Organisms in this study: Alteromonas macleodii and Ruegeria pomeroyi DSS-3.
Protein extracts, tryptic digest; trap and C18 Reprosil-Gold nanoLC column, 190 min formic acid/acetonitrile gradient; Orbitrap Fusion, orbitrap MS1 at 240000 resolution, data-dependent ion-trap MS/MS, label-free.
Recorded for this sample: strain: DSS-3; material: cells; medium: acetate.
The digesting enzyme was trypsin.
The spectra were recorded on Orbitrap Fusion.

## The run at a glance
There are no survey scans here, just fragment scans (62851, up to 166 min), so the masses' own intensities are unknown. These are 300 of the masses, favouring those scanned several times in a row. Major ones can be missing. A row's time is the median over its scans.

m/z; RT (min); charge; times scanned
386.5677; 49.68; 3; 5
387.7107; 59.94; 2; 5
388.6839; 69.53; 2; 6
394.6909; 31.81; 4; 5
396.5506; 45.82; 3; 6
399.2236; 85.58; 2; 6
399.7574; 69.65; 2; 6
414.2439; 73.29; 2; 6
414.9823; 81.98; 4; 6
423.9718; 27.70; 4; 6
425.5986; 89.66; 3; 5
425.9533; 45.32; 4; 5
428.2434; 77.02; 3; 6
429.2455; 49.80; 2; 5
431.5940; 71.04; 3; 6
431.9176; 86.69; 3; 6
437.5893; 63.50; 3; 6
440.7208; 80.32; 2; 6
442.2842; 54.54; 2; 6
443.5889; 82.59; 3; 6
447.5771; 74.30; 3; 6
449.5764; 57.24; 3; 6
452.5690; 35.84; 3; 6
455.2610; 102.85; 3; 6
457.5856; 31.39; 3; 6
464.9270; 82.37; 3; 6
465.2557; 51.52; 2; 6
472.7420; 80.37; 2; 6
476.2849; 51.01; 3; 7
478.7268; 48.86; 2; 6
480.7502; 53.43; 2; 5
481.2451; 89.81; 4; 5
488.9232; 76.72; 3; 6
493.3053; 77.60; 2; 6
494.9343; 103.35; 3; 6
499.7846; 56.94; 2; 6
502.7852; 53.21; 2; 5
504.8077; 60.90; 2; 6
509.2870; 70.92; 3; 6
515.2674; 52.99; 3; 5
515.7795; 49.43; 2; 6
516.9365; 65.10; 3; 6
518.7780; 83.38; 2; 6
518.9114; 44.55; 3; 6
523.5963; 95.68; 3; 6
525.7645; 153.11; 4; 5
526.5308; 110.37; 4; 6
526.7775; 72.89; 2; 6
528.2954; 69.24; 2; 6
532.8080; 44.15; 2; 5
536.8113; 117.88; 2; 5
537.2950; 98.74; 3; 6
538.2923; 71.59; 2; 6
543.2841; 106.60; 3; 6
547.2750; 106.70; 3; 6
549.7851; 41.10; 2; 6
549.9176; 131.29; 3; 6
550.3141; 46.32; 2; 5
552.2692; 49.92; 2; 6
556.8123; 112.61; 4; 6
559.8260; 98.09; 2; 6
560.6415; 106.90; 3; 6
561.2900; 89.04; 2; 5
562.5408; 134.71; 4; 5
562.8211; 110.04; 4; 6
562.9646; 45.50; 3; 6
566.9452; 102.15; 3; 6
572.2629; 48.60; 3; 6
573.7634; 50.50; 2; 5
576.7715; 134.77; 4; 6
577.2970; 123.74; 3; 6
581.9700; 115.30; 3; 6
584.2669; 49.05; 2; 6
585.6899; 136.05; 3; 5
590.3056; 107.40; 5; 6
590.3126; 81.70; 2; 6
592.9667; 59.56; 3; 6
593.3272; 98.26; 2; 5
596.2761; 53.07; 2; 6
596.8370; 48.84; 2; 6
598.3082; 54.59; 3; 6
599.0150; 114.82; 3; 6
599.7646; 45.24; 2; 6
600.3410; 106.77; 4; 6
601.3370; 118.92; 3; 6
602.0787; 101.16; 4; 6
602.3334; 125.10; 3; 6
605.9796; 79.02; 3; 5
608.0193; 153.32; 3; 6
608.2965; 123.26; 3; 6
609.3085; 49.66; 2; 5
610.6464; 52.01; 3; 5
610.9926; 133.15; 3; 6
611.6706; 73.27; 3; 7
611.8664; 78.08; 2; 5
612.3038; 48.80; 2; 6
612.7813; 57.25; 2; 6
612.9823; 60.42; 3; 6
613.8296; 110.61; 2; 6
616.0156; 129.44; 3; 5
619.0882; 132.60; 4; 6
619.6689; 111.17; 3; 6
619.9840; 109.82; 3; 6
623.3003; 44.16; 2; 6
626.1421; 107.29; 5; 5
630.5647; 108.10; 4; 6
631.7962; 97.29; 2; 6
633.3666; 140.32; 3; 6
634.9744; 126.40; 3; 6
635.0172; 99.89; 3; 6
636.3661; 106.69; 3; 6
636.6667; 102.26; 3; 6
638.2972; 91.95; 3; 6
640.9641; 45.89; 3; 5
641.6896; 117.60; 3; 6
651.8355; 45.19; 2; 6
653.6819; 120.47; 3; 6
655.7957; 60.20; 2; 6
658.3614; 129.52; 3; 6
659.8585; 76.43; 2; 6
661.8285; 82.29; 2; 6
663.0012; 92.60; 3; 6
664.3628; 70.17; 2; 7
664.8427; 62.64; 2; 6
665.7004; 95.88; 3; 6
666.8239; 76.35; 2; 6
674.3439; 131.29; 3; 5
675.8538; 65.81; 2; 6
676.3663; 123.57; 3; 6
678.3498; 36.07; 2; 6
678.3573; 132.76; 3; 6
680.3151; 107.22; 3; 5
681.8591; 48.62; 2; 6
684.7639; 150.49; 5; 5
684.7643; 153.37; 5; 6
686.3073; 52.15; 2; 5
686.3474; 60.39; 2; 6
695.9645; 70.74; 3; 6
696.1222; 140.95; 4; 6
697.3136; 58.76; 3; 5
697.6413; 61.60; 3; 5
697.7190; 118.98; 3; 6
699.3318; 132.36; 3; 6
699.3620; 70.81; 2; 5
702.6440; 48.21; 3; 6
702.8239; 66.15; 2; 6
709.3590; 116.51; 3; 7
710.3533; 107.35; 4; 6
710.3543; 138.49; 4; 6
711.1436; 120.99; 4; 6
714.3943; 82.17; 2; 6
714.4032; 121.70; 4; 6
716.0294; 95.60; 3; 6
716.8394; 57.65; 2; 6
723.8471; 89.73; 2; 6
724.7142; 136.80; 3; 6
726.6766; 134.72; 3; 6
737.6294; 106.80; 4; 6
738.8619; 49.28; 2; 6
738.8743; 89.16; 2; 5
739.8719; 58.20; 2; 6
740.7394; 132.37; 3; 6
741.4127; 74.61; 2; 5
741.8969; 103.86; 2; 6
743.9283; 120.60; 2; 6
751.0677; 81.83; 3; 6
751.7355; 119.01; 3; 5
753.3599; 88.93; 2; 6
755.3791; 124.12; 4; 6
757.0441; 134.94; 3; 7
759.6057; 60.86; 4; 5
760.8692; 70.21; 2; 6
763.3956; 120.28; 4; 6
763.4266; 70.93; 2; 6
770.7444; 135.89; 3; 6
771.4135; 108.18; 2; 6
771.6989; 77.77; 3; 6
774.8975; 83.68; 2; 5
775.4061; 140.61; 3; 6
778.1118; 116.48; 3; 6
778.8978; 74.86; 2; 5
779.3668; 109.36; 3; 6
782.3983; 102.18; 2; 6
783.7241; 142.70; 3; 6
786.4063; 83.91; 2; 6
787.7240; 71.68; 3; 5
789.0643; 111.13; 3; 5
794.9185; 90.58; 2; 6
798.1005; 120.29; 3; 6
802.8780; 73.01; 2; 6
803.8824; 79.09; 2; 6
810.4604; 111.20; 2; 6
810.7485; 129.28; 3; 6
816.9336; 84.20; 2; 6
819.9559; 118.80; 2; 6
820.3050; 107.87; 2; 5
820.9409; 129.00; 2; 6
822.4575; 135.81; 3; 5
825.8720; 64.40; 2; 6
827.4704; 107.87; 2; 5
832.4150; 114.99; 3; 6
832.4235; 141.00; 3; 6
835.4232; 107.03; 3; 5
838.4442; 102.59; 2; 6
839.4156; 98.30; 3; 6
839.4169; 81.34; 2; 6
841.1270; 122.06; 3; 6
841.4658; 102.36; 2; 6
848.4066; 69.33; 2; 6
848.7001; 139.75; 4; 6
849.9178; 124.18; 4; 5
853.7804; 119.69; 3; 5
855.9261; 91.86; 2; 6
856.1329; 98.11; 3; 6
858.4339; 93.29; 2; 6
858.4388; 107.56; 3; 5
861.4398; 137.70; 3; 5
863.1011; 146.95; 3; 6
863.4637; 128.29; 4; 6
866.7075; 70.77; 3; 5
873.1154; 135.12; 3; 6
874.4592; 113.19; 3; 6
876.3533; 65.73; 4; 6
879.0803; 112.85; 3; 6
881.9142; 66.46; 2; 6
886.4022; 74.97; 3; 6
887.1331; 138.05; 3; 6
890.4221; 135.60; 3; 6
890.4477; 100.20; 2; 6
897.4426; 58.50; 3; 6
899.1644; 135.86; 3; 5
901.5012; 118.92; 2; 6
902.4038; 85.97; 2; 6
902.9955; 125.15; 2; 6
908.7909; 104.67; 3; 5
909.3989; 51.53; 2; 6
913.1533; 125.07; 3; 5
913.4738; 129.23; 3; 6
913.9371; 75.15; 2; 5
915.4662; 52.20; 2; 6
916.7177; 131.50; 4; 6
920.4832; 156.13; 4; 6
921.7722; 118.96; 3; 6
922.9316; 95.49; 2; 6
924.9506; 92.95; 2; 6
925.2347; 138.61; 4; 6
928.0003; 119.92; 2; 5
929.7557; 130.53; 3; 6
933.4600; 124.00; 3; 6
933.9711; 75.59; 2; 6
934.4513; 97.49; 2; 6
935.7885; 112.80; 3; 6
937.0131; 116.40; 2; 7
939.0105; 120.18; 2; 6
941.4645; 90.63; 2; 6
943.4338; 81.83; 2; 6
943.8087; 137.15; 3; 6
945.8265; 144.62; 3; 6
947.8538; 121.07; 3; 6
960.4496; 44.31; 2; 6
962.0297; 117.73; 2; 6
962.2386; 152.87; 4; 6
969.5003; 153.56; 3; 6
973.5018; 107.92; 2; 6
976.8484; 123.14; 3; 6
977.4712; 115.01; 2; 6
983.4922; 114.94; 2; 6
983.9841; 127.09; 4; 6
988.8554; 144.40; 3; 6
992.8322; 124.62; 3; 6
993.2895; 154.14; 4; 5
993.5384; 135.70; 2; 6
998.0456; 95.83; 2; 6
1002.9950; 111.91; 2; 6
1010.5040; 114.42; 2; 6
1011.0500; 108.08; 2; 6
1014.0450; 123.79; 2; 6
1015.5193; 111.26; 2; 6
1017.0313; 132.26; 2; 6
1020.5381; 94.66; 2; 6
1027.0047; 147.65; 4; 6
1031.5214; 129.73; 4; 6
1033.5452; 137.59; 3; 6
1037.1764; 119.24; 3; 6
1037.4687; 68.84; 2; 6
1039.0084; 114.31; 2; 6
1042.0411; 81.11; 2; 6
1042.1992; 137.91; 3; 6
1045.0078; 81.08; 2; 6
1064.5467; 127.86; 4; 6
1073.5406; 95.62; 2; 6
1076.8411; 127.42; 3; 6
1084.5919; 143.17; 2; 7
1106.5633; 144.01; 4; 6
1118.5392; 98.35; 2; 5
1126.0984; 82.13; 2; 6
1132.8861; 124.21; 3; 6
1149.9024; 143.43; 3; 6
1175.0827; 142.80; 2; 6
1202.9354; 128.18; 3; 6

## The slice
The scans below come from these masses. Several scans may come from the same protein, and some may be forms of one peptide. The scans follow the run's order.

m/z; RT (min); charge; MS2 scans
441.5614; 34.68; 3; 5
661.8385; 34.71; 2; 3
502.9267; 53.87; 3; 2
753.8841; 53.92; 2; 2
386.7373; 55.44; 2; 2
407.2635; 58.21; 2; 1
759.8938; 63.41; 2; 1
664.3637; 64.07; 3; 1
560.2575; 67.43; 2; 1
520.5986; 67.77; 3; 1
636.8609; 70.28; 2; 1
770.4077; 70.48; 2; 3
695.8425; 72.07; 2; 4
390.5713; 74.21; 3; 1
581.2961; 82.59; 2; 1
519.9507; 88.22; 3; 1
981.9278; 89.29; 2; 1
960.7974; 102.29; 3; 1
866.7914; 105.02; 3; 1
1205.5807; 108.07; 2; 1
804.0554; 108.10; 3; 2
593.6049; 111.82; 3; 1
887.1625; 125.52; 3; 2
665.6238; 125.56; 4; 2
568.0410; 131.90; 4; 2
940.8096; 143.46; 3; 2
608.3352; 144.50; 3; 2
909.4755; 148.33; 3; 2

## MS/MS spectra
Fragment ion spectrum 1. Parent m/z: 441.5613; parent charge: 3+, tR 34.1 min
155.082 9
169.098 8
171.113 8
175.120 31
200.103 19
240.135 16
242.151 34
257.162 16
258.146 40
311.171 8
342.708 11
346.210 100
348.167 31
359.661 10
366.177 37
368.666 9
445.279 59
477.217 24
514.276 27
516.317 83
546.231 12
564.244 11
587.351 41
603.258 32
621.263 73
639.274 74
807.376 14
Interpreted peaks: 346.210: y3, 445.279: y4, 516.317: y5, 587.351: y6, 342.708: y7++, 366.177: b3, 639.274: b6, 368.666: b7++, 807.376: b8, 257.162: y2-H2O, 258.146: y2-NH3, 348.167: b3-H2O, 477.217: b4-H2O, 564.244: b5-H2O, 621.263: b6-H2O, 359.661: b7-H2O++, 155.082: int(GP), 169.098: int(PA), 171.113: int(AV), 200.103: int(AQ), 240.135: int(PAA), 242.151: int(AAV)
Proposed sequence: EVHESGPAAVAQK (almost certain)

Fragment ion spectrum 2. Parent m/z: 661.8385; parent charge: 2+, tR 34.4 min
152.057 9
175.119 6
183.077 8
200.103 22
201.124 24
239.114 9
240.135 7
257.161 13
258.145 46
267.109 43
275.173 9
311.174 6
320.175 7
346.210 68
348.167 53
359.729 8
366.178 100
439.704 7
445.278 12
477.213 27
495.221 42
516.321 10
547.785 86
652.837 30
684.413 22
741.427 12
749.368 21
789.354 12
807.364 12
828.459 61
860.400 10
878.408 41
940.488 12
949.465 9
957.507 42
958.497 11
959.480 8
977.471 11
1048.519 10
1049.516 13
The same neutral mass as scan 1, in a different charge state and at about the same time. Shared peaks include that scan's b3, b8, y3, y4 and y5.
Interpreted peaks: 275.173: y2, 346.210: y3, 445.278: y4, 516.321: y5, 684.413: y7, 741.427: y8, 828.459: y9, 957.507: y10, 547.785: y11++, 366.178: b3, 495.221: b4, 807.364: b8, 878.408: b9, 439.704: b9++, 977.471: b10, 1048.519: b11, 257.161: y2-H2O, 258.145: y2-NH3, 348.167: b3-H2O, 477.213: b4-H2O, 789.354: b8-H2O, 860.400: b9-H2O, 201.124: a2, 652.837: parent-H2O++, 200.103: int(AQ), 239.114: int(HE-CO), 240.135: int(PAA), 267.109: int(HE), 1049.516: b11 isotope
Proposed sequence: EVHESGPAAVAQK (almost certain)

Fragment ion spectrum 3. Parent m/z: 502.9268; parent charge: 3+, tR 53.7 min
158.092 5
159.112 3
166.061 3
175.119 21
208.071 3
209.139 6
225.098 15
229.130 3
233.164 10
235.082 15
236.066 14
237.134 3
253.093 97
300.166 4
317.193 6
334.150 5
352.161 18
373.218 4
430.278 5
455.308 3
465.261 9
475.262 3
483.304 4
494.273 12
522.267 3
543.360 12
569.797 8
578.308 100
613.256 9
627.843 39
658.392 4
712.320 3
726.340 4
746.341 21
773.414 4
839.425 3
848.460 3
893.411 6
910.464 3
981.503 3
Interpreted peaks: 175.119: y1, 317.193: y3, 430.278: y4, 543.360: y5, 658.392: y6, 773.414: y7, 465.261: y8++, 578.308: y10++, 627.843: y11++, 253.093: b2, 352.161: b3, 158.092: y1-NH3, 229.130: y2-NH3, 300.166: y3-NH3, 569.797: y10-NH3++, 235.082: b2-H2O, 334.150: b3-H2O, 225.098: a2, 209.139: int(HV-CO), 237.134: int(HV), 613.256: int(PERDD), 726.340: int(PERDDL)
Proposed sequence: DHVPERDDLIAAR (almost certain)

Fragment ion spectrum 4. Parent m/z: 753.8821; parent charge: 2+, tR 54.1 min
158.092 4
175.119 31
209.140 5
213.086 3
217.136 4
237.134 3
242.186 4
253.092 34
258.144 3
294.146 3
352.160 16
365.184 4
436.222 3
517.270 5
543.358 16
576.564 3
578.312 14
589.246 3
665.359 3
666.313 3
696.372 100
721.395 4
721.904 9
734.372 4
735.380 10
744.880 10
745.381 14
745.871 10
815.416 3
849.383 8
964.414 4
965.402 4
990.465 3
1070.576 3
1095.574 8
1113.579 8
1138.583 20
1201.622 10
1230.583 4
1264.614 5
Same neutral mass as scan 3, in a different charge state and at about the same time. Shared peaks include scan 3's b2, b3, y1, y5 and y10++.
Interpreted peaks: 175.119: y1, 543.358: y5, 578.312: y10++, 696.372: y12++, 253.092: b2, 352.160: b3, 849.383: b7, 964.414: b8, 158.092: y1-NH3, 1138.583: y10-NH3, 744.880: parent-H2O++, 745.381: parent-NH3++, 209.140: int(HV-CO), 237.134: int(HV)
Proposed sequence: DHVPERDDLIAAR (highly likely)

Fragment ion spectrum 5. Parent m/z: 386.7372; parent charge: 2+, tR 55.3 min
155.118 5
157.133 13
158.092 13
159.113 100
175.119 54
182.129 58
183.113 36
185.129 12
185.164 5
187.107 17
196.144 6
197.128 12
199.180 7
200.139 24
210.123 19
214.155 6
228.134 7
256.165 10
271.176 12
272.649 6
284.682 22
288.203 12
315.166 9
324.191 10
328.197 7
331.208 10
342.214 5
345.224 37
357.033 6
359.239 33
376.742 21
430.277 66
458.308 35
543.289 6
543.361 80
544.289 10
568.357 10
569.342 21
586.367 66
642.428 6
Interpreted peaks: 175.119: y1, 288.203: y2, 345.224: y3, 458.308: y4, 586.367: y5, 187.107: b2, 315.166: b3, 158.092: y1-NH3, 271.176: y2-NH3, 328.197: y3-NH3, 569.342: y5-NH3, 159.113: a2
Proposed sequence: SVQIGIR (almost certain)
Apparently also in the isolation window: QVLAAIR (2+), giving 228.134: b2, 359.239: y3, 430.277: y4, 543.361: y5, 642.428: y6

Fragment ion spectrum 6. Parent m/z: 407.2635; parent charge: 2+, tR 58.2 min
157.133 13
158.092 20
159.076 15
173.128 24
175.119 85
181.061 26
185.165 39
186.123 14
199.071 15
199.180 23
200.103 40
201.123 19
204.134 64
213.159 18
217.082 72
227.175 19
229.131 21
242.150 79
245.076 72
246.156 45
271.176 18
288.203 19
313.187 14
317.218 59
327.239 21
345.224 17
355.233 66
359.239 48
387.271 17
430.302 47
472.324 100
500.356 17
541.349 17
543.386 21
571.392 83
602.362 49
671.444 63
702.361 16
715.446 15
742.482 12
Interpreted peaks: 204.134: y2, 317.218: y3, 430.302: y4, 543.386: y5, 671.444: y7, 742.482: y8, 200.103: b3, 186.123: y2-H2O, 242.150: int(GAI), 313.187: int(AGAI), 355.233: int(GAIL)
Proposed sequence: AAGAILIGK (almost certain)

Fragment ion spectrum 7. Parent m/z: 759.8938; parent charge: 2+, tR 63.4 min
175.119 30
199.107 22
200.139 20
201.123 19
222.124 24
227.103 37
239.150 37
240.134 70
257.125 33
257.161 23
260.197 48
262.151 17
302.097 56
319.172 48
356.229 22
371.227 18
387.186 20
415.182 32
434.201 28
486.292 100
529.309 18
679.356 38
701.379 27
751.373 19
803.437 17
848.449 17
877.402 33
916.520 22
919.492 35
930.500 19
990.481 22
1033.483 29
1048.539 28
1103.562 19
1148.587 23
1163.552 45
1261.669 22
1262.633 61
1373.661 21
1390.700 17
Interpreted peaks: 260.197: y2, 486.292: y4, 701.379: y6, 848.449: y7, 919.492: y8, 1048.539: y9, 1163.552: y10, 1262.633: y11, 1390.700: y12, 257.161: b2, 356.229: b3, 1033.483: b9, 371.227: y3-H2O, 1373.661: y12-NH3, 239.150: b2-H2O, 240.134: b2-NH3, 751.373: parent-NH3++, 199.107: int(PE-CO), 227.103: int(PE), 415.182: int(VDEA), 434.201: int(AFTN)
Proposed sequence: KQVDEAFTNPELK (almost certain)

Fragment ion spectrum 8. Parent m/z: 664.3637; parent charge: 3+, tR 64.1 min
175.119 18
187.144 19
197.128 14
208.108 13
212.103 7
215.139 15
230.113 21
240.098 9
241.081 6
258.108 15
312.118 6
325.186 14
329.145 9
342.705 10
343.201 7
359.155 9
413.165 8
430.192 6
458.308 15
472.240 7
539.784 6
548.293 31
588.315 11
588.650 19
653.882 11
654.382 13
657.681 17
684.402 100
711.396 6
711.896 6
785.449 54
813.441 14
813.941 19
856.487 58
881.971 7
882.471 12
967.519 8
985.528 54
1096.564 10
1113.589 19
Interpreted peaks: 175.119: y1, 653.882: y13++, 711.396: y14++, 813.441: y16++, 881.971: y17++, 588.315: y17+++, 208.108: b2-H2O, 657.681: parent-NH3+++, 588.650: y17+++ isotope, 654.382: y13++ isotope, 711.896: y14++ isotope, 813.941: y16++ isotope, 882.471: y17++ isotope
Proposed sequence: QPHGFDSAPVAPLRPAATR selected as M+3 (more likely than not)

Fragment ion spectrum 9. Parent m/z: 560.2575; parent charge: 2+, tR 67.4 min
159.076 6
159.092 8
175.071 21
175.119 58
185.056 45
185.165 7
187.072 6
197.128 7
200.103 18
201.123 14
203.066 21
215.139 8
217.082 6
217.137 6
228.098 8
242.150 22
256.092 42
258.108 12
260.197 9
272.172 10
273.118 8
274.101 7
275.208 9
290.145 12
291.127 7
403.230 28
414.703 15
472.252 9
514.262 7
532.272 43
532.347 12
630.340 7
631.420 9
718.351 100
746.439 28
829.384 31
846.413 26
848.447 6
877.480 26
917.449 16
Interpreted peaks: 175.119: y1, 290.145: y2, 403.230: y3, 532.272: y4, 718.351: y5, 846.413: y6, 917.449: y7, 203.066: b2, 274.101: b3, 273.118: y2-NH3, 514.262: y4-H2O, 829.384: y6-NH3, 414.703: y6-H2O++, 185.056: b2-H2O, 256.092: b3-H2O, 175.071: a2, 159.076: int(SA), 200.103: int(AQ), 159.092: W immonium
Proposed sequence: DSAQWELDR (almost certain)
Apparently also in the isolation window: AGLMDVSGLKK (2+), giving 242.150: b3, 275.208: y2, 532.347: y5, 746.439: y7, 877.480: y8

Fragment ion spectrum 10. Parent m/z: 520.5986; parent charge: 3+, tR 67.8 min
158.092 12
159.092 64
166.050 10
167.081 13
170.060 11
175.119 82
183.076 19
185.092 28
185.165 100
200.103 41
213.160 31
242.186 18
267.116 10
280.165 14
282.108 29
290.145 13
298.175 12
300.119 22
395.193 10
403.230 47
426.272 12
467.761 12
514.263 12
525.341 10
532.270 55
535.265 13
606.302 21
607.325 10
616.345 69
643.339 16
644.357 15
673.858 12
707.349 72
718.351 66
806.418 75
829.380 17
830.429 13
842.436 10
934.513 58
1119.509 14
Against scan 9, the neutral mass is about 440.27 Da heavier. Shared peaks include scan 9's y1, y2, y3, y4 and y5. Moved by the same mass: that scan's b2 to 643.339 (b6 here).
Interpreted peaks: 175.119: y1, 290.145: y2, 403.230: y3, 532.270: y4, 718.351: y5, 1119.509: y9, 200.103: b2, 643.339: b6, 842.436: b8, 158.092: y1-NH3, 514.263: y4-H2O, 829.380: y6-NH3, 183.076: b2-NH3, 242.186: int(LK), 159.092: W immonium
Proposed sequence: AQLKDSAQWELDR (almost certain)
Apparently also in the isolation window: IVDPSIKVTATC[Carbamidomethyl]VR (3+), giving 213.160: b2, 535.265: y4, 606.302: y5, 707.349: y6, 806.418: y7, 934.513: y8

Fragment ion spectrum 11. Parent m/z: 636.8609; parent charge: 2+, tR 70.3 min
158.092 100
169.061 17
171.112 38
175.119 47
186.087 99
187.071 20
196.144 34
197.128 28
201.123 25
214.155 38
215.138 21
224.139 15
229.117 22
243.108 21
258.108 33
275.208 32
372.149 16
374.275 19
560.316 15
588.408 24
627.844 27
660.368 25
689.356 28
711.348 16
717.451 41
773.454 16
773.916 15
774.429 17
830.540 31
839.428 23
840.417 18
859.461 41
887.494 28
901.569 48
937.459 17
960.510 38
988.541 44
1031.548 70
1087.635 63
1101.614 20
Interpreted peaks: 275.208: y2, 374.275: y3, 588.408: y5, 717.451: y6, 830.540: y7, 901.569: y8, 1087.635: y10, 186.087: b2, 243.108: b3, 372.149: b4, 169.061: b2-NH3, 158.092: a2, 187.071: int(GE), 197.128: int(TL-H2O), 215.138: int(TL), 258.108: int(AGE)
Proposed sequence: NAGEAIETLVKK (highly likely)
Apparently also in the isolation window: AVITNIEDLKR (2+), giving 171.112: b2, 175.119: y1, 660.368: y5, 773.454: y6, 887.494: y7, 988.541: y8

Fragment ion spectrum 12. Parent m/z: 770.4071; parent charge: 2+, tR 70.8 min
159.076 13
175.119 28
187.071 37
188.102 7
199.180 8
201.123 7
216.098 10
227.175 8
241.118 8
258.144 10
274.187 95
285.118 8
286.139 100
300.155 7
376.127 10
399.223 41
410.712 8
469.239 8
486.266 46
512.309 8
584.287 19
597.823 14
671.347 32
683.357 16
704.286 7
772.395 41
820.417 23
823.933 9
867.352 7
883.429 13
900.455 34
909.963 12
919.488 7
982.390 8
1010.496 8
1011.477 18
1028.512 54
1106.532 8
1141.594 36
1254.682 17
Interpreted peaks: 175.119: y1, 274.187: y2, 486.266: y4, 671.347: y6, 772.395: y7, 900.455: y8, 1028.512: y9, 1141.594: y10, 1254.682: y11, 187.071: b2, 286.139: b3, 399.223: b4, 512.309: b5, 469.239: y4-NH3, 883.429: y8-NH3, 1010.496: y9-H2O, 1011.477: y9-NH3, 159.076: a2, 258.144: a3, 199.180: int(LL-CO), 227.175: int(LL)
Proposed sequence: DAVLLQQTGQPDVR (almost certain)

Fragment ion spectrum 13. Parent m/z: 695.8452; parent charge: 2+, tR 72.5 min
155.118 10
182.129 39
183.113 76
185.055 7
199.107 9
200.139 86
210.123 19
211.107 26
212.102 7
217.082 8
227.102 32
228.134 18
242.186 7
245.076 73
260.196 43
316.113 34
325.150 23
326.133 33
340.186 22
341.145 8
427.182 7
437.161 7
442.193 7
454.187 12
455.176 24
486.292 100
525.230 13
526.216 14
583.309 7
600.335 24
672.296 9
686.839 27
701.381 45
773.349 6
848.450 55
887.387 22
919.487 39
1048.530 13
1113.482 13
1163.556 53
Against scan 7, the neutral mass is about 128.10 Da lighter. Shared peaks include that scan's y2, y4, y6, y7, y8, y9 and y10. Shifted by that mass: that scan's b3 to 228.134 (b2 here).
Interpreted peaks: 260.196: y2, 486.292: y4, 600.335: y5, 701.381: y6, 848.450: y7, 919.487: y8, 1048.530: y9, 1163.556: y10, 228.134: b2, 242.186: y2-H2O, 583.309: y5-NH3, 210.123: b2-H2O, 211.107: b2-NH3, 325.150: b3-H2O, 326.133: b3-NH3, 455.176: b4-NH3, 525.230: b5-H2O, 526.216: b5-NH3, 672.296: b6-H2O, 773.349: b7-H2O, 887.387: b8-H2O, 1113.482: b10-H2O, 200.139: a2, 686.839: parent-H2O++, 199.107: int(PE-CO), 212.102: int(NP), 217.082: int(DE-CO), 227.102: int(PE), 245.076: int(DE), 316.113: int(DEA), 340.186: int(PEL), 341.145: int(NPE), 442.193: int(TNPE)
Proposed sequence: QVDEAFTNPELK (almost certain)

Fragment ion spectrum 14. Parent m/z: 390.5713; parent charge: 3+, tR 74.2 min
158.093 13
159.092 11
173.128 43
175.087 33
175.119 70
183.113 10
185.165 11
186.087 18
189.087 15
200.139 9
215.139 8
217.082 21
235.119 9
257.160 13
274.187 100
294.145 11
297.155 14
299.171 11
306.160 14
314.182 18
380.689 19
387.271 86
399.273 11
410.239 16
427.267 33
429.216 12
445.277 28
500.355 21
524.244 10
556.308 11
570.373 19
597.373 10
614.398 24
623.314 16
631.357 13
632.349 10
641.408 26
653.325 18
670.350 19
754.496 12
Interpreted peaks: 175.119: y1, 274.187: y2, 387.271: y3, 500.355: y4, 614.398: y5, 314.182: b3, 427.267: b4, 556.308: b5, 670.350: b6, 158.093: y1-NH3, 257.160: y2-NH3, 597.373: y5-NH3, 297.155: b3-NH3, 410.239: b4-NH3, 653.325: b6-NH3, 399.273: a4, 186.087: int(GQ), 299.171: int(GQL)
Proposed sequence: KGQLENLLVR (almost certain)

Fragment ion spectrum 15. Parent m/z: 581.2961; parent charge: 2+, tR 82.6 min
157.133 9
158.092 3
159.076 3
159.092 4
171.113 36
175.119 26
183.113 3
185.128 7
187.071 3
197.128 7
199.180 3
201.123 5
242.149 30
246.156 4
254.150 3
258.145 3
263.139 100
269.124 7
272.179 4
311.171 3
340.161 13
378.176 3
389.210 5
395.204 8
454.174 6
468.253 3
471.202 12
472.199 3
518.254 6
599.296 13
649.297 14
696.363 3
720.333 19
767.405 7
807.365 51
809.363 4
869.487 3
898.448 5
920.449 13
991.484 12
Interpreted peaks: 175.119: y1, 389.210: y3, 518.254: y4, 649.297: y5, 720.333: y6, 807.365: y7, 920.449: y8, 991.484: y9, 171.113: b2, 242.149: b3, 158.092: y1-NH3, 157.133: int(LA-CO), 159.076: int(SA), 183.113: int(LS-H2O), 185.128: int(LA), 201.123: int(LS)
Proposed sequence: GLALSAMEVDR (highly likely)

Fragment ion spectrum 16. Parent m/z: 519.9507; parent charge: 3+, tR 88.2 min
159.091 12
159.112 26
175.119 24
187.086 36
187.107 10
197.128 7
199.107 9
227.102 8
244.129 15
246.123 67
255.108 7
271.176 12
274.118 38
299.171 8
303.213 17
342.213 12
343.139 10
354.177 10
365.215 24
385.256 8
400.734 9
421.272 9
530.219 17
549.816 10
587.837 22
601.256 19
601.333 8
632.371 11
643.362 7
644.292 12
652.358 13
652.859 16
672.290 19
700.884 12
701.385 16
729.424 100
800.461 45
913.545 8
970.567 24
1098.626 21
Interpreted peaks: 175.119: y1, 303.213: y2, 632.371: y5, 729.424: y6, 365.215: y6++, 800.461: y7, 400.734: y7++, 913.545: y8, 970.567: y9, 1098.626: y11, 549.816: y11++, 274.118: b2, 343.139: b3-H2O, 246.123: a2, 159.112: int(SV-CO), 187.107: int(SV), 244.129: int(SVG), 299.171: int(GAGL), 159.091: W immonium
Proposed sequence: SWSVGAGLAPLSEKR (almost certain)

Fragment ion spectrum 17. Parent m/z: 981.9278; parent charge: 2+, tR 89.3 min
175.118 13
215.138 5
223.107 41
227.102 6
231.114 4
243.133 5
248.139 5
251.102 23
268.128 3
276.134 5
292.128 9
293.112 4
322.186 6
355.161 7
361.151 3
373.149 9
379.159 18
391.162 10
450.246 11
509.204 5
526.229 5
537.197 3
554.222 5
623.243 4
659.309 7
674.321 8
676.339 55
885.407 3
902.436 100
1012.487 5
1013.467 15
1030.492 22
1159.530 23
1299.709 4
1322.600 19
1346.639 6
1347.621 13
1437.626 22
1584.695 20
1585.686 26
Interpreted peaks: 175.118: y1, 322.186: y2, 450.246: y3, 676.339: y5, 902.436: y7, 1030.492: y8, 1159.530: y9, 1322.600: y10, 1437.626: y11, 1584.695: y12, 251.102: b2, 379.159: b3, 526.229: b4, 659.309: y5-NH3, 885.407: y7-NH3, 1012.487: y8-H2O, 1013.467: y8-NH3, 361.151: b3-H2O, 509.204: b4-NH3, 623.243: b5-H2O, 223.107: a2, 227.102: int(PE), 248.139: int(QF-CO), 276.134: int(QF), 292.128: int(YQ), 293.112: int(YE), 355.161: int(EQP), 391.162: int(QFD), 554.222: int(YQFD), 1585.686: y12 isotope
Proposed sequence: SYQFDYEQPEPEQFR (almost certain)

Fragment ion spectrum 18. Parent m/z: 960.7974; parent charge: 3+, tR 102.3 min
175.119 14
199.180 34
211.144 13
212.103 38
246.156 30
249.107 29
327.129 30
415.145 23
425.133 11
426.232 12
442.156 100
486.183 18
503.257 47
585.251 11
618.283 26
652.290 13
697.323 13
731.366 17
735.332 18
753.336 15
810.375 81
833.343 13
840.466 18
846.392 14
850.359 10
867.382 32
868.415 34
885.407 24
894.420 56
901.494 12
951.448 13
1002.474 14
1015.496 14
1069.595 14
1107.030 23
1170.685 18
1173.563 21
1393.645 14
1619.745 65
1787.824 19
Interpreted peaks: 175.119: y1, 246.156: y2, 503.257: y5, 618.283: y6, 731.366: y7, 1015.496: y9, 1173.563: y11, 1393.645: y13, 697.323: y13++, 1619.745: y15, 810.375: y15++, 1787.824: y17, 894.420: y17++, 951.448: y18++, 1107.030: y21++, 753.336: y14-NH3++, 885.407: y17-H2O++, 199.180: a2, 211.144: int(IP), 212.103: int(PN), 327.129: int(PND), 426.232: int(PLTN), 442.156: int(PNDD), 652.290: int(PNDDPL)
Proposed sequence: LIPNDDPLTNPAPEGYGTFHIDAGEAR (almost certain)

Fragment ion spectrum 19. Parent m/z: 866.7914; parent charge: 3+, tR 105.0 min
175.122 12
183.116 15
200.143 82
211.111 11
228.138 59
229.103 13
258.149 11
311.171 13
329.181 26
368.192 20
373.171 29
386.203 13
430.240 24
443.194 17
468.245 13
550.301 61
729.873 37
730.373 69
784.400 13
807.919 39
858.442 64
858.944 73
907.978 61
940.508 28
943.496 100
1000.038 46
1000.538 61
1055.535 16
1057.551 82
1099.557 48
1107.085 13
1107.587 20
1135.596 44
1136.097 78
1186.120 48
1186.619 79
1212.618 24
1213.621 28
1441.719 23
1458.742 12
Interpreted peaks: 430.240: y4, 550.301: y10++, 1458.742: y13, 729.873: y13++, 807.919: y15++, 858.442: y16++, 907.978: y17++, 943.496: y18++, 1000.038: y19++, 1057.551: y20++, 1107.085: y21++, 1135.596: y22++, 1186.120: y23++, 329.181: b3, 386.203: b4, 1212.618: b24++, 784.400: y7-NH3, 1441.719: y13-NH3, 311.171: b3-H2O, 368.192: b4-H2O, 468.245: b5-NH3, 373.171: int(TGVD), 858.944: y16++ isotope, 1000.538: y19++ isotope, 1107.587: y21++ isotope, 1136.097: y22++ isotope, 1186.619: y23++ isotope
Proposed sequence: NLTGVDIAVTGVPFDQAVTNRPGTR (almost certain)

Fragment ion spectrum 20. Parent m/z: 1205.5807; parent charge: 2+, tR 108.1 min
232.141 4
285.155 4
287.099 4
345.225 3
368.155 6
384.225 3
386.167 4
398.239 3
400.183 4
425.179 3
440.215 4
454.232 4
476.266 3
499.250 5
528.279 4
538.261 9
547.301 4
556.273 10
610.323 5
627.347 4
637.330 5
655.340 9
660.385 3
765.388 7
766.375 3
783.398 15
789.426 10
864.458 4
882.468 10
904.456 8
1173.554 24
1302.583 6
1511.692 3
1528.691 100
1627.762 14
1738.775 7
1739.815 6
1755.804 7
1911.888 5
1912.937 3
Interpreted peaks: 232.141: y2, 345.225: y3, 476.266: y4, 547.301: y5, 660.385: y6, 789.426: y7, 904.456: y8, 1173.554: y11, 1528.691: y14, 1627.762: y15, 1755.804: y16, 386.167: b5, 499.250: b6, 556.273: b7, 655.340: b8, 783.398: b9, 882.468: b10, 368.155: b5-H2O, 538.261: b7-H2O, 637.330: b8-H2O, 765.388: b9-H2O, 766.375: b9-NH3, 864.458: b10-H2O, 528.279: a7, 627.347: a8, 285.155: int(GVQ), 287.099: int(GGGD), 384.225: int(GVQV), 398.239: int(LGVQ), 454.232: int(QVPE)
Proposed sequence: VGGGDLGVQVPEEPGDDEIAMLGR (almost certain)

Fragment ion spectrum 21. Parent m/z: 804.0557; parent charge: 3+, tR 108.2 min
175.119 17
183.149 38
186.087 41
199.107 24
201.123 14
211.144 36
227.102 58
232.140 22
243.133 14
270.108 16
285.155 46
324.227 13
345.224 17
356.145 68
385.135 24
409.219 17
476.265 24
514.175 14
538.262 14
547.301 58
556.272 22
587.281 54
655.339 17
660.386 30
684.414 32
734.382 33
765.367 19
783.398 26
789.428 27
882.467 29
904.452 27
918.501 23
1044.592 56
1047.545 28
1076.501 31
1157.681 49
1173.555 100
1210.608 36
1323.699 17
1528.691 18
The same neutral mass as scan 20, at another charge and at about the same time. Shared peaks include scan 20's y3, y4, y5, y6, y7, y8, y11 and y14.
Interpreted peaks: 175.119: y1, 232.140: y2, 345.224: y3, 476.265: y4, 547.301: y5, 660.386: y6, 789.428: y7, 904.452: y8, 1076.501: y10, 1173.555: y11, 587.281: y11++, 1528.691: y14, 556.272: b7, 655.339: b8, 783.398: b9, 882.467: b10, 538.262: b7-H2O, 199.107: int(PE-CO), 227.102: int(PE), 243.133: int(EI), 270.108: int(PGD), 285.155: int(GVQ), 356.145: int(PEE), 385.135: int(PGDD), 514.175: int(PGDDE)
Proposed sequence: VGGGDLGVQVPEEPGDDEIAMLGR (almost certain)

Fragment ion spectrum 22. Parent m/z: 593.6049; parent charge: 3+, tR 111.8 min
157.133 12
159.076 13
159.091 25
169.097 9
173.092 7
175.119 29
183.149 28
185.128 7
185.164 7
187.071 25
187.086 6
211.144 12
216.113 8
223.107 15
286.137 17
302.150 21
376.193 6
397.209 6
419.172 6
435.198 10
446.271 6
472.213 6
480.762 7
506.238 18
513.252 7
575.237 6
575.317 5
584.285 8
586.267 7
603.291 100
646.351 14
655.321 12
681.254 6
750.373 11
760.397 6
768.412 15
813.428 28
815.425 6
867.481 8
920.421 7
Interpreted peaks: 175.119: y1, 435.198: y3, 506.238: y4, 603.291: y5, 302.150: y5++, 813.428: y7, 187.071: b2, 286.137: b3, 472.213: b4, 586.267: y5-NH3, 159.076: a2, 169.097: int(PA), 183.149: int(PL-CO), 211.144: int(PL), 159.091: W immonium
Proposed sequence: DAVWSYEDPLPAMER (almost certain)

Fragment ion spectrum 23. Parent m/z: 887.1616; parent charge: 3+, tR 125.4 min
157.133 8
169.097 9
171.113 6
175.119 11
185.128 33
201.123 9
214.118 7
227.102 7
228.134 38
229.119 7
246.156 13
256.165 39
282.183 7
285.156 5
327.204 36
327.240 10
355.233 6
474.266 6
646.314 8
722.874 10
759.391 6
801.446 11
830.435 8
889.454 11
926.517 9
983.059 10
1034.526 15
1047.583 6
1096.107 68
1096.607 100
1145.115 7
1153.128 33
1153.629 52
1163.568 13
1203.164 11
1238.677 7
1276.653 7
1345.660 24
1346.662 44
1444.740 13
Interpreted peaks: 175.119: y1, 246.156: y2, 801.446: y7, 926.517: y17++, 983.059: y18++, 1047.583: y19++, 1096.107: y20++, 1153.128: y21++, 185.128: b2, 256.165: b3, 355.233: b4, 157.133: a2, 327.240: a4, 285.156: int(AVN), 1096.607: y20++ isotope, 1153.629: y21++ isotope
Proposed sequence: IAAVNPELNAIVALRPTDELLAEAR (highly likely)

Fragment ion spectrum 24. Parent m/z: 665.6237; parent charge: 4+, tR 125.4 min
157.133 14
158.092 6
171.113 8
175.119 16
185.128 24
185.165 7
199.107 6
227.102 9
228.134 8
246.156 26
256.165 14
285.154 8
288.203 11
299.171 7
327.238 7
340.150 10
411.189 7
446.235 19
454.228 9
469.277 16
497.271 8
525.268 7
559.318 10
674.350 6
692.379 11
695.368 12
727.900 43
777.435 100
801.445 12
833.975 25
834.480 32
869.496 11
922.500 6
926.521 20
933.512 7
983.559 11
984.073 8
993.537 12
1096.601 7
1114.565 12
Same neutral mass as scan 23, at another charge and at about the same time. Recurring here: scan 23's b2, b3, y1, y2, y7 and y17++.
Interpreted peaks: 175.119: y1, 246.156: y2, 446.235: y4, 559.318: y5, 801.445: y7, 1114.565: y10, 692.379: y12++, 727.900: y13++, 777.435: y14++, 833.975: y15++, 869.496: y16++, 926.521: y17++, 185.128: b2, 256.165: b3, 469.277: b5, 695.368: b7, 922.500: b9, 993.537: b10, 158.092: y1-NH3, 157.133: a2, 171.113: int(AV), 199.107: int(PT), 227.102: int(PE), 228.134: int(LN), 285.154: int(AVN), 299.171: int(LNA), 454.228: int(NPEL), 525.268: int(PELNA), 834.480: y15++ isotope
Proposed sequence: IAAVNPELNAIVALRPTDELLAEAR (almost certain)

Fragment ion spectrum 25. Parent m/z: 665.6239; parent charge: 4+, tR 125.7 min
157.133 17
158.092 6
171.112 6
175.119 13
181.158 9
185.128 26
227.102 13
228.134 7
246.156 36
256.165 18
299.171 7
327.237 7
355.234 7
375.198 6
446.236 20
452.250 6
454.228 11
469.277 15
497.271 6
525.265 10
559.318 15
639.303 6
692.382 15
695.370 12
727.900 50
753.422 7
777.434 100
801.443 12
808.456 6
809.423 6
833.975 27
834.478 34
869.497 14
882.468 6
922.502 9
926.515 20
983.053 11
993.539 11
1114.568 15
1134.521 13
The same precursor as scan 24 and at about the same time. Shared peaks include scan 24's y7, y10, y12++, y13++, y14++, y15++, y16++ and y17++.
Interpreted peaks: 175.119: y1, 246.156: y2, 375.198: y3, 446.236: y4, 559.318: y5, 801.443: y7, 1114.568: y10, 692.382: y12++, 727.900: y13++, 777.434: y14++, 833.975: y15++, 869.497: y16++, 926.515: y17++, 983.053: y18++, 185.128: b2, 256.165: b3, 355.234: b4, 469.277: b5, 695.370: b7, 808.456: b8, 922.502: b9, 993.539: b10, 158.092: y1-NH3, 452.250: b5-NH3, 157.133: a2, 327.237: a4, 171.112: int(AV), 227.102: int(PE), 228.134: int(LN), 299.171: int(LNA), 454.228: int(NPEL), 525.265: int(PELNA), 834.478: y15++ isotope
Proposed sequence: IAAVNPELNAIVALRPTDELLAEAR (almost certain)

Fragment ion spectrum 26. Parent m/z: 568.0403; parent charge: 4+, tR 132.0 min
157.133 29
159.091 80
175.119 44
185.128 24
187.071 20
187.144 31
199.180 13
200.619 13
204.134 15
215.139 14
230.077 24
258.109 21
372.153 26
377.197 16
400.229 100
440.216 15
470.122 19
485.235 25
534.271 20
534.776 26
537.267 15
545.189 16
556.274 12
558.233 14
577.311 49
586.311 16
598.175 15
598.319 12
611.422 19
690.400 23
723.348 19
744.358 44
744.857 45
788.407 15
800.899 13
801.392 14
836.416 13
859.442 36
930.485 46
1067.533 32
Interpreted peaks: 175.119: y1, 400.229: y3, 200.619: y3++, 586.311: y4, 788.407: y6, 859.442: y7, 930.485: y8, 1067.533: y9, 534.271: y9++, 744.358: y13++, 800.899: y14++, 836.416: y15++, 230.077: b3, 372.153: b5, 485.235: b6, 598.319: b7, 157.133: int(AL-CO), 185.128: int(AL), 187.071: int(DA), 258.109: int(DAA), 159.091: W immonium, 534.776: y9++ isotope, 744.857: y13++ isotope
Proposed sequence: GGDAALLALGEAYHAATTWPQR (almost certain)

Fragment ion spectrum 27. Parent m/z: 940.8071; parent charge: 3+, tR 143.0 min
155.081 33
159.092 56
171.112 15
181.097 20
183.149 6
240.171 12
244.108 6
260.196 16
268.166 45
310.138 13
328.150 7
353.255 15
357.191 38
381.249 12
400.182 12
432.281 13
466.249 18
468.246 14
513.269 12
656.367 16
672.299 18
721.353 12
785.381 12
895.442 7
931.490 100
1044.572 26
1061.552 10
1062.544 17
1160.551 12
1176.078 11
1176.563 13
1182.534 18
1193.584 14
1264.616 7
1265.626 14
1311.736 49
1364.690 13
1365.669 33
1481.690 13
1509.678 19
Interpreted peaks: 260.196: y2, 432.281: y4, 721.353: y6, 931.490: y8, 466.249: y8++, 1044.572: y9, 1311.736: y12, 656.367: y12++, 1176.078: y22++, 171.112: b2, 357.191: b3, 1160.551: b11, 1509.678: b14, 155.081: int(PG), 244.108: int(GW), 268.166: int(PGI), 381.249: int(PGIL), 672.299: int(PLC[Carbamidomethyl]ETA), 159.092: W immonium
Proposed sequence: LGWLGDWGGAFPTEPGILPLC[Carbamidomethyl]ETALK with a sodium ion in place of a proton (+21.982 Da) (unlocalised) (about even)

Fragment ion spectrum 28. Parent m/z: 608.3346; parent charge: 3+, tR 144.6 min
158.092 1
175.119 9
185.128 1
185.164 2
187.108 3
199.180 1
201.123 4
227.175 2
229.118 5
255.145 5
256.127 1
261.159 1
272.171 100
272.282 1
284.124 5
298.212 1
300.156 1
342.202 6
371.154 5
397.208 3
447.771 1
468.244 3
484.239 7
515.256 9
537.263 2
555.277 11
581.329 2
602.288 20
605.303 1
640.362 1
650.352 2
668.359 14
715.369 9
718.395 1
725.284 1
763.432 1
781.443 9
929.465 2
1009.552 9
Interpreted peaks: 175.119: y1, 272.171: y2, 515.256: y5, 602.288: y6, 715.369: y7, 929.465: y9, 256.127: b3, 371.154: b4, 484.239: b5, 555.277: b6, 668.359: b7, 781.443: b8, 1009.552: b10, 158.092: y1-NH3, 255.145: y2-NH3, 537.263: b6-H2O, 650.352: b7-H2O, 763.432: b8-H2O, 640.362: a7, 185.128: int(IA), 199.180: int(IL-CO), 201.123: int(IS), 227.175: int(IL), 229.118: int(DI), 284.124: int(PAD), 298.212: int(IAI), 300.156: int(ADI), 342.202: int(LLD), 397.208: int(PADI), 468.244: int(PADIA), 581.329: int(PADIAI)
Proposed sequence: SPADIAILLDVISGADPR (almost certain)

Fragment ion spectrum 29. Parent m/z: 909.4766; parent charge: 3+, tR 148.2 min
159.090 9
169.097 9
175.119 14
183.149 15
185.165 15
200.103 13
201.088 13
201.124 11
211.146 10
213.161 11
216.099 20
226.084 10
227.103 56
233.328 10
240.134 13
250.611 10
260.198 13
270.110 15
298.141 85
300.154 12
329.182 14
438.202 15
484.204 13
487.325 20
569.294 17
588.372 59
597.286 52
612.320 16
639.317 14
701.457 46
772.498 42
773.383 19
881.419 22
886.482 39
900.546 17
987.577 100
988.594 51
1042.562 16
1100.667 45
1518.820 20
Interpreted peaks: 260.198: y2, 487.325: y4, 588.372: y5, 701.457: y6, 772.498: y7, 900.546: y8, 987.577: y9, 1100.667: y10, 1518.820: y14, 300.154: b3, 597.286: b6, 886.482: y17-NH3++, 569.294: a6, 169.097: int(AP), 183.149: int(LP-CO), 200.103: int(QA), 201.088: int(EA), 201.124: int(LS), 211.146: int(LP), 216.099: int(SQ), 227.103: int(PE), 298.141: int(PEA), 329.182: int(LSQ), 612.320: int(PLMGNV), 639.317: int(PEAPLM)
Proposed sequence: ADLPEAPLMGNVDATMLSQALTNLIK (highly likely)

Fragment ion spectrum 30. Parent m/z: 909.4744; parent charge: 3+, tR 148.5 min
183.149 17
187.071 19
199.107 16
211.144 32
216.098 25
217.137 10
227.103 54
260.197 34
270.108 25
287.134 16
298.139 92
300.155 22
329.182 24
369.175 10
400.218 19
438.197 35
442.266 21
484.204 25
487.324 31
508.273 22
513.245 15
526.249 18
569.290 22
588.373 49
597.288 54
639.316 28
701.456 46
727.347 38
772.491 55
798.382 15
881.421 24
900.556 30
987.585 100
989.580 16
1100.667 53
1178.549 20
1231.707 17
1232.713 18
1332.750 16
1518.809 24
The same precursor as scan 29 and at about the same time. Recurring here: scan 29's y4, y5, y6, y7, y8, y9, y10 and y14.
Interpreted peaks: 260.197: y2, 487.324: y4, 588.373: y5, 701.456: y6, 772.491: y7, 900.556: y8, 987.585: y9, 1100.667: y10, 1231.707: y11, 1332.750: y12, 1518.809: y14, 187.071: b2, 300.155: b3, 526.249: b5, 597.288: b6, 442.266: y8-NH3++, 569.290: a6, 183.149: int(LP-CO), 199.107: int(PE-CO), 211.144: int(LP), 216.098: int(SQ), 227.103: int(PE), 287.134: int(SQA), 298.139: int(PEA), 329.182: int(LSQ), 400.218: int(LSQA), 508.273: int(PEAPL), 513.245: int(PLMGN), 639.316: int(PEAPLM), 1232.713: y11 isotope
Proposed sequence: ADLPEAPLMGNVDATMLSQALTNLIK (almost certain)

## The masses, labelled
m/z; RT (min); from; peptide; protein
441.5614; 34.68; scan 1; EVHESGPAAVAQK; speB-3
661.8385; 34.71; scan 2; EVHESGPAAVAQK; speB-3
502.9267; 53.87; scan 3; DHVPERDDLIAAR; Amidase family protein (Q5LQB0)
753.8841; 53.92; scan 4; DHVPERDDLIAAR; Amidase family protein (Q5LQB0)
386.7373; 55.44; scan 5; SVQIGIR; speB-3
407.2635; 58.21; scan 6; AAGAILIGK; Amidase family protein (Q5LQB0)
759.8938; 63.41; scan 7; KQVDEAFTNPELK; speB-3
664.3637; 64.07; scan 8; QPHGFDSAPVAPLRPAATR selected as M+3 (uncertain); Amidase family protein (Q5LQB0), if the peptide is right
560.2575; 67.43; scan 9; DSAQWELDR; Amidase family protein (Q5LQB0)
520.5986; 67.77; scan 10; AQLKDSAQWELDR; Amidase family protein (Q5LQB0)
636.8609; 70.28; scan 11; NAGEAIETLVKK; ntrY
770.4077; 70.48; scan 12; DAVLLQQTGQPDVR; ntrY
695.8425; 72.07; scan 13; QVDEAFTNPELK; speB-3
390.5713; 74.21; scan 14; KGQLENLLVR; ntrY
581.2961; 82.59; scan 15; GLALSAMEVDR; Amidase family protein (Q5LQB0)
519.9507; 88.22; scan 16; SWSVGAGLAPLSEKR; Amidase family protein (Q5LQB0)
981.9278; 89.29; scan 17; SYQFDYEQPEPEQFR; ntrY
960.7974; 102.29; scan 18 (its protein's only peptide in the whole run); LIPNDDPLTNPAPEGYGTFHIDAGEAR; Uncharacterized protein (V5UYW8) (rests on one peptide)
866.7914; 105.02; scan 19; NLTGVDIAVTGVPFDQAVTNRPGTR; speB-3
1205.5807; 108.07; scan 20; VGGGDLGVQVPEEPGDDEIAMLGR; ntrY
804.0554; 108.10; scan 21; VGGGDLGVQVPEEPGDDEIAMLGR; ntrY
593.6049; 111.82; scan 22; DAVWSYEDPLPAMER; DUF427 domain-containing protein (Q5LPJ0)
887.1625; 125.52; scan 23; IAAVNPELNAIVALRPTDELLAEAR; Amidase family protein (Q5LQB0)
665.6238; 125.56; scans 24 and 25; IAAVNPELNAIVALRPTDELLAEAR; Amidase family protein (Q5LQB0)
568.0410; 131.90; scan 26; GGDAALLALGEAYHAATTWPQR; Amidase family protein (Q5LQB0)
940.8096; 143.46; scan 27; LGWLGDWGGAFPTEPGILPLC[Carbamidomethyl]ETALK with a sodium ion in place of a proton (+21.982 Da) (unlocalised) (only a guess); Amidase family protein (Q5LQB0), if the peptide is right
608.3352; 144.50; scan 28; SPADIAILLDVISGADPR; Amidase family protein (Q5LQB0)
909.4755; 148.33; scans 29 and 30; ADLPEAPLMGNVDATMLSQALTNLIK; ntrY

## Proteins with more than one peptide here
- Scans 1, 2, 5, 7, 13 and 19: 5 peptides of Agmatinase (speB-3, Q5LQM1). These scans cover residues 10-22, 44-68, 197-203 and 219-231 of its 327 residues.
- Scans 3, 4, 6, 9, 10, 15, 16, 23, 24, 25, 26 and 28: 9 peptides of Amidase family protein (SPO2583, Q5LQB0). These scans cover residues 33-57, 97-109, 112-120, 219-236, 314-352 and 442-463 of its 467 residues. Scans 8 and 27 may belong here too.
- Scans 11, 12, 14, 17, 20, 21, 29 and 30: 6 peptides of histidine kinase (ntrY, Q5LRN9). These scans cover residues 216-230, 340-363, 466-475, 592-605 and 608-645 of its 761 residues.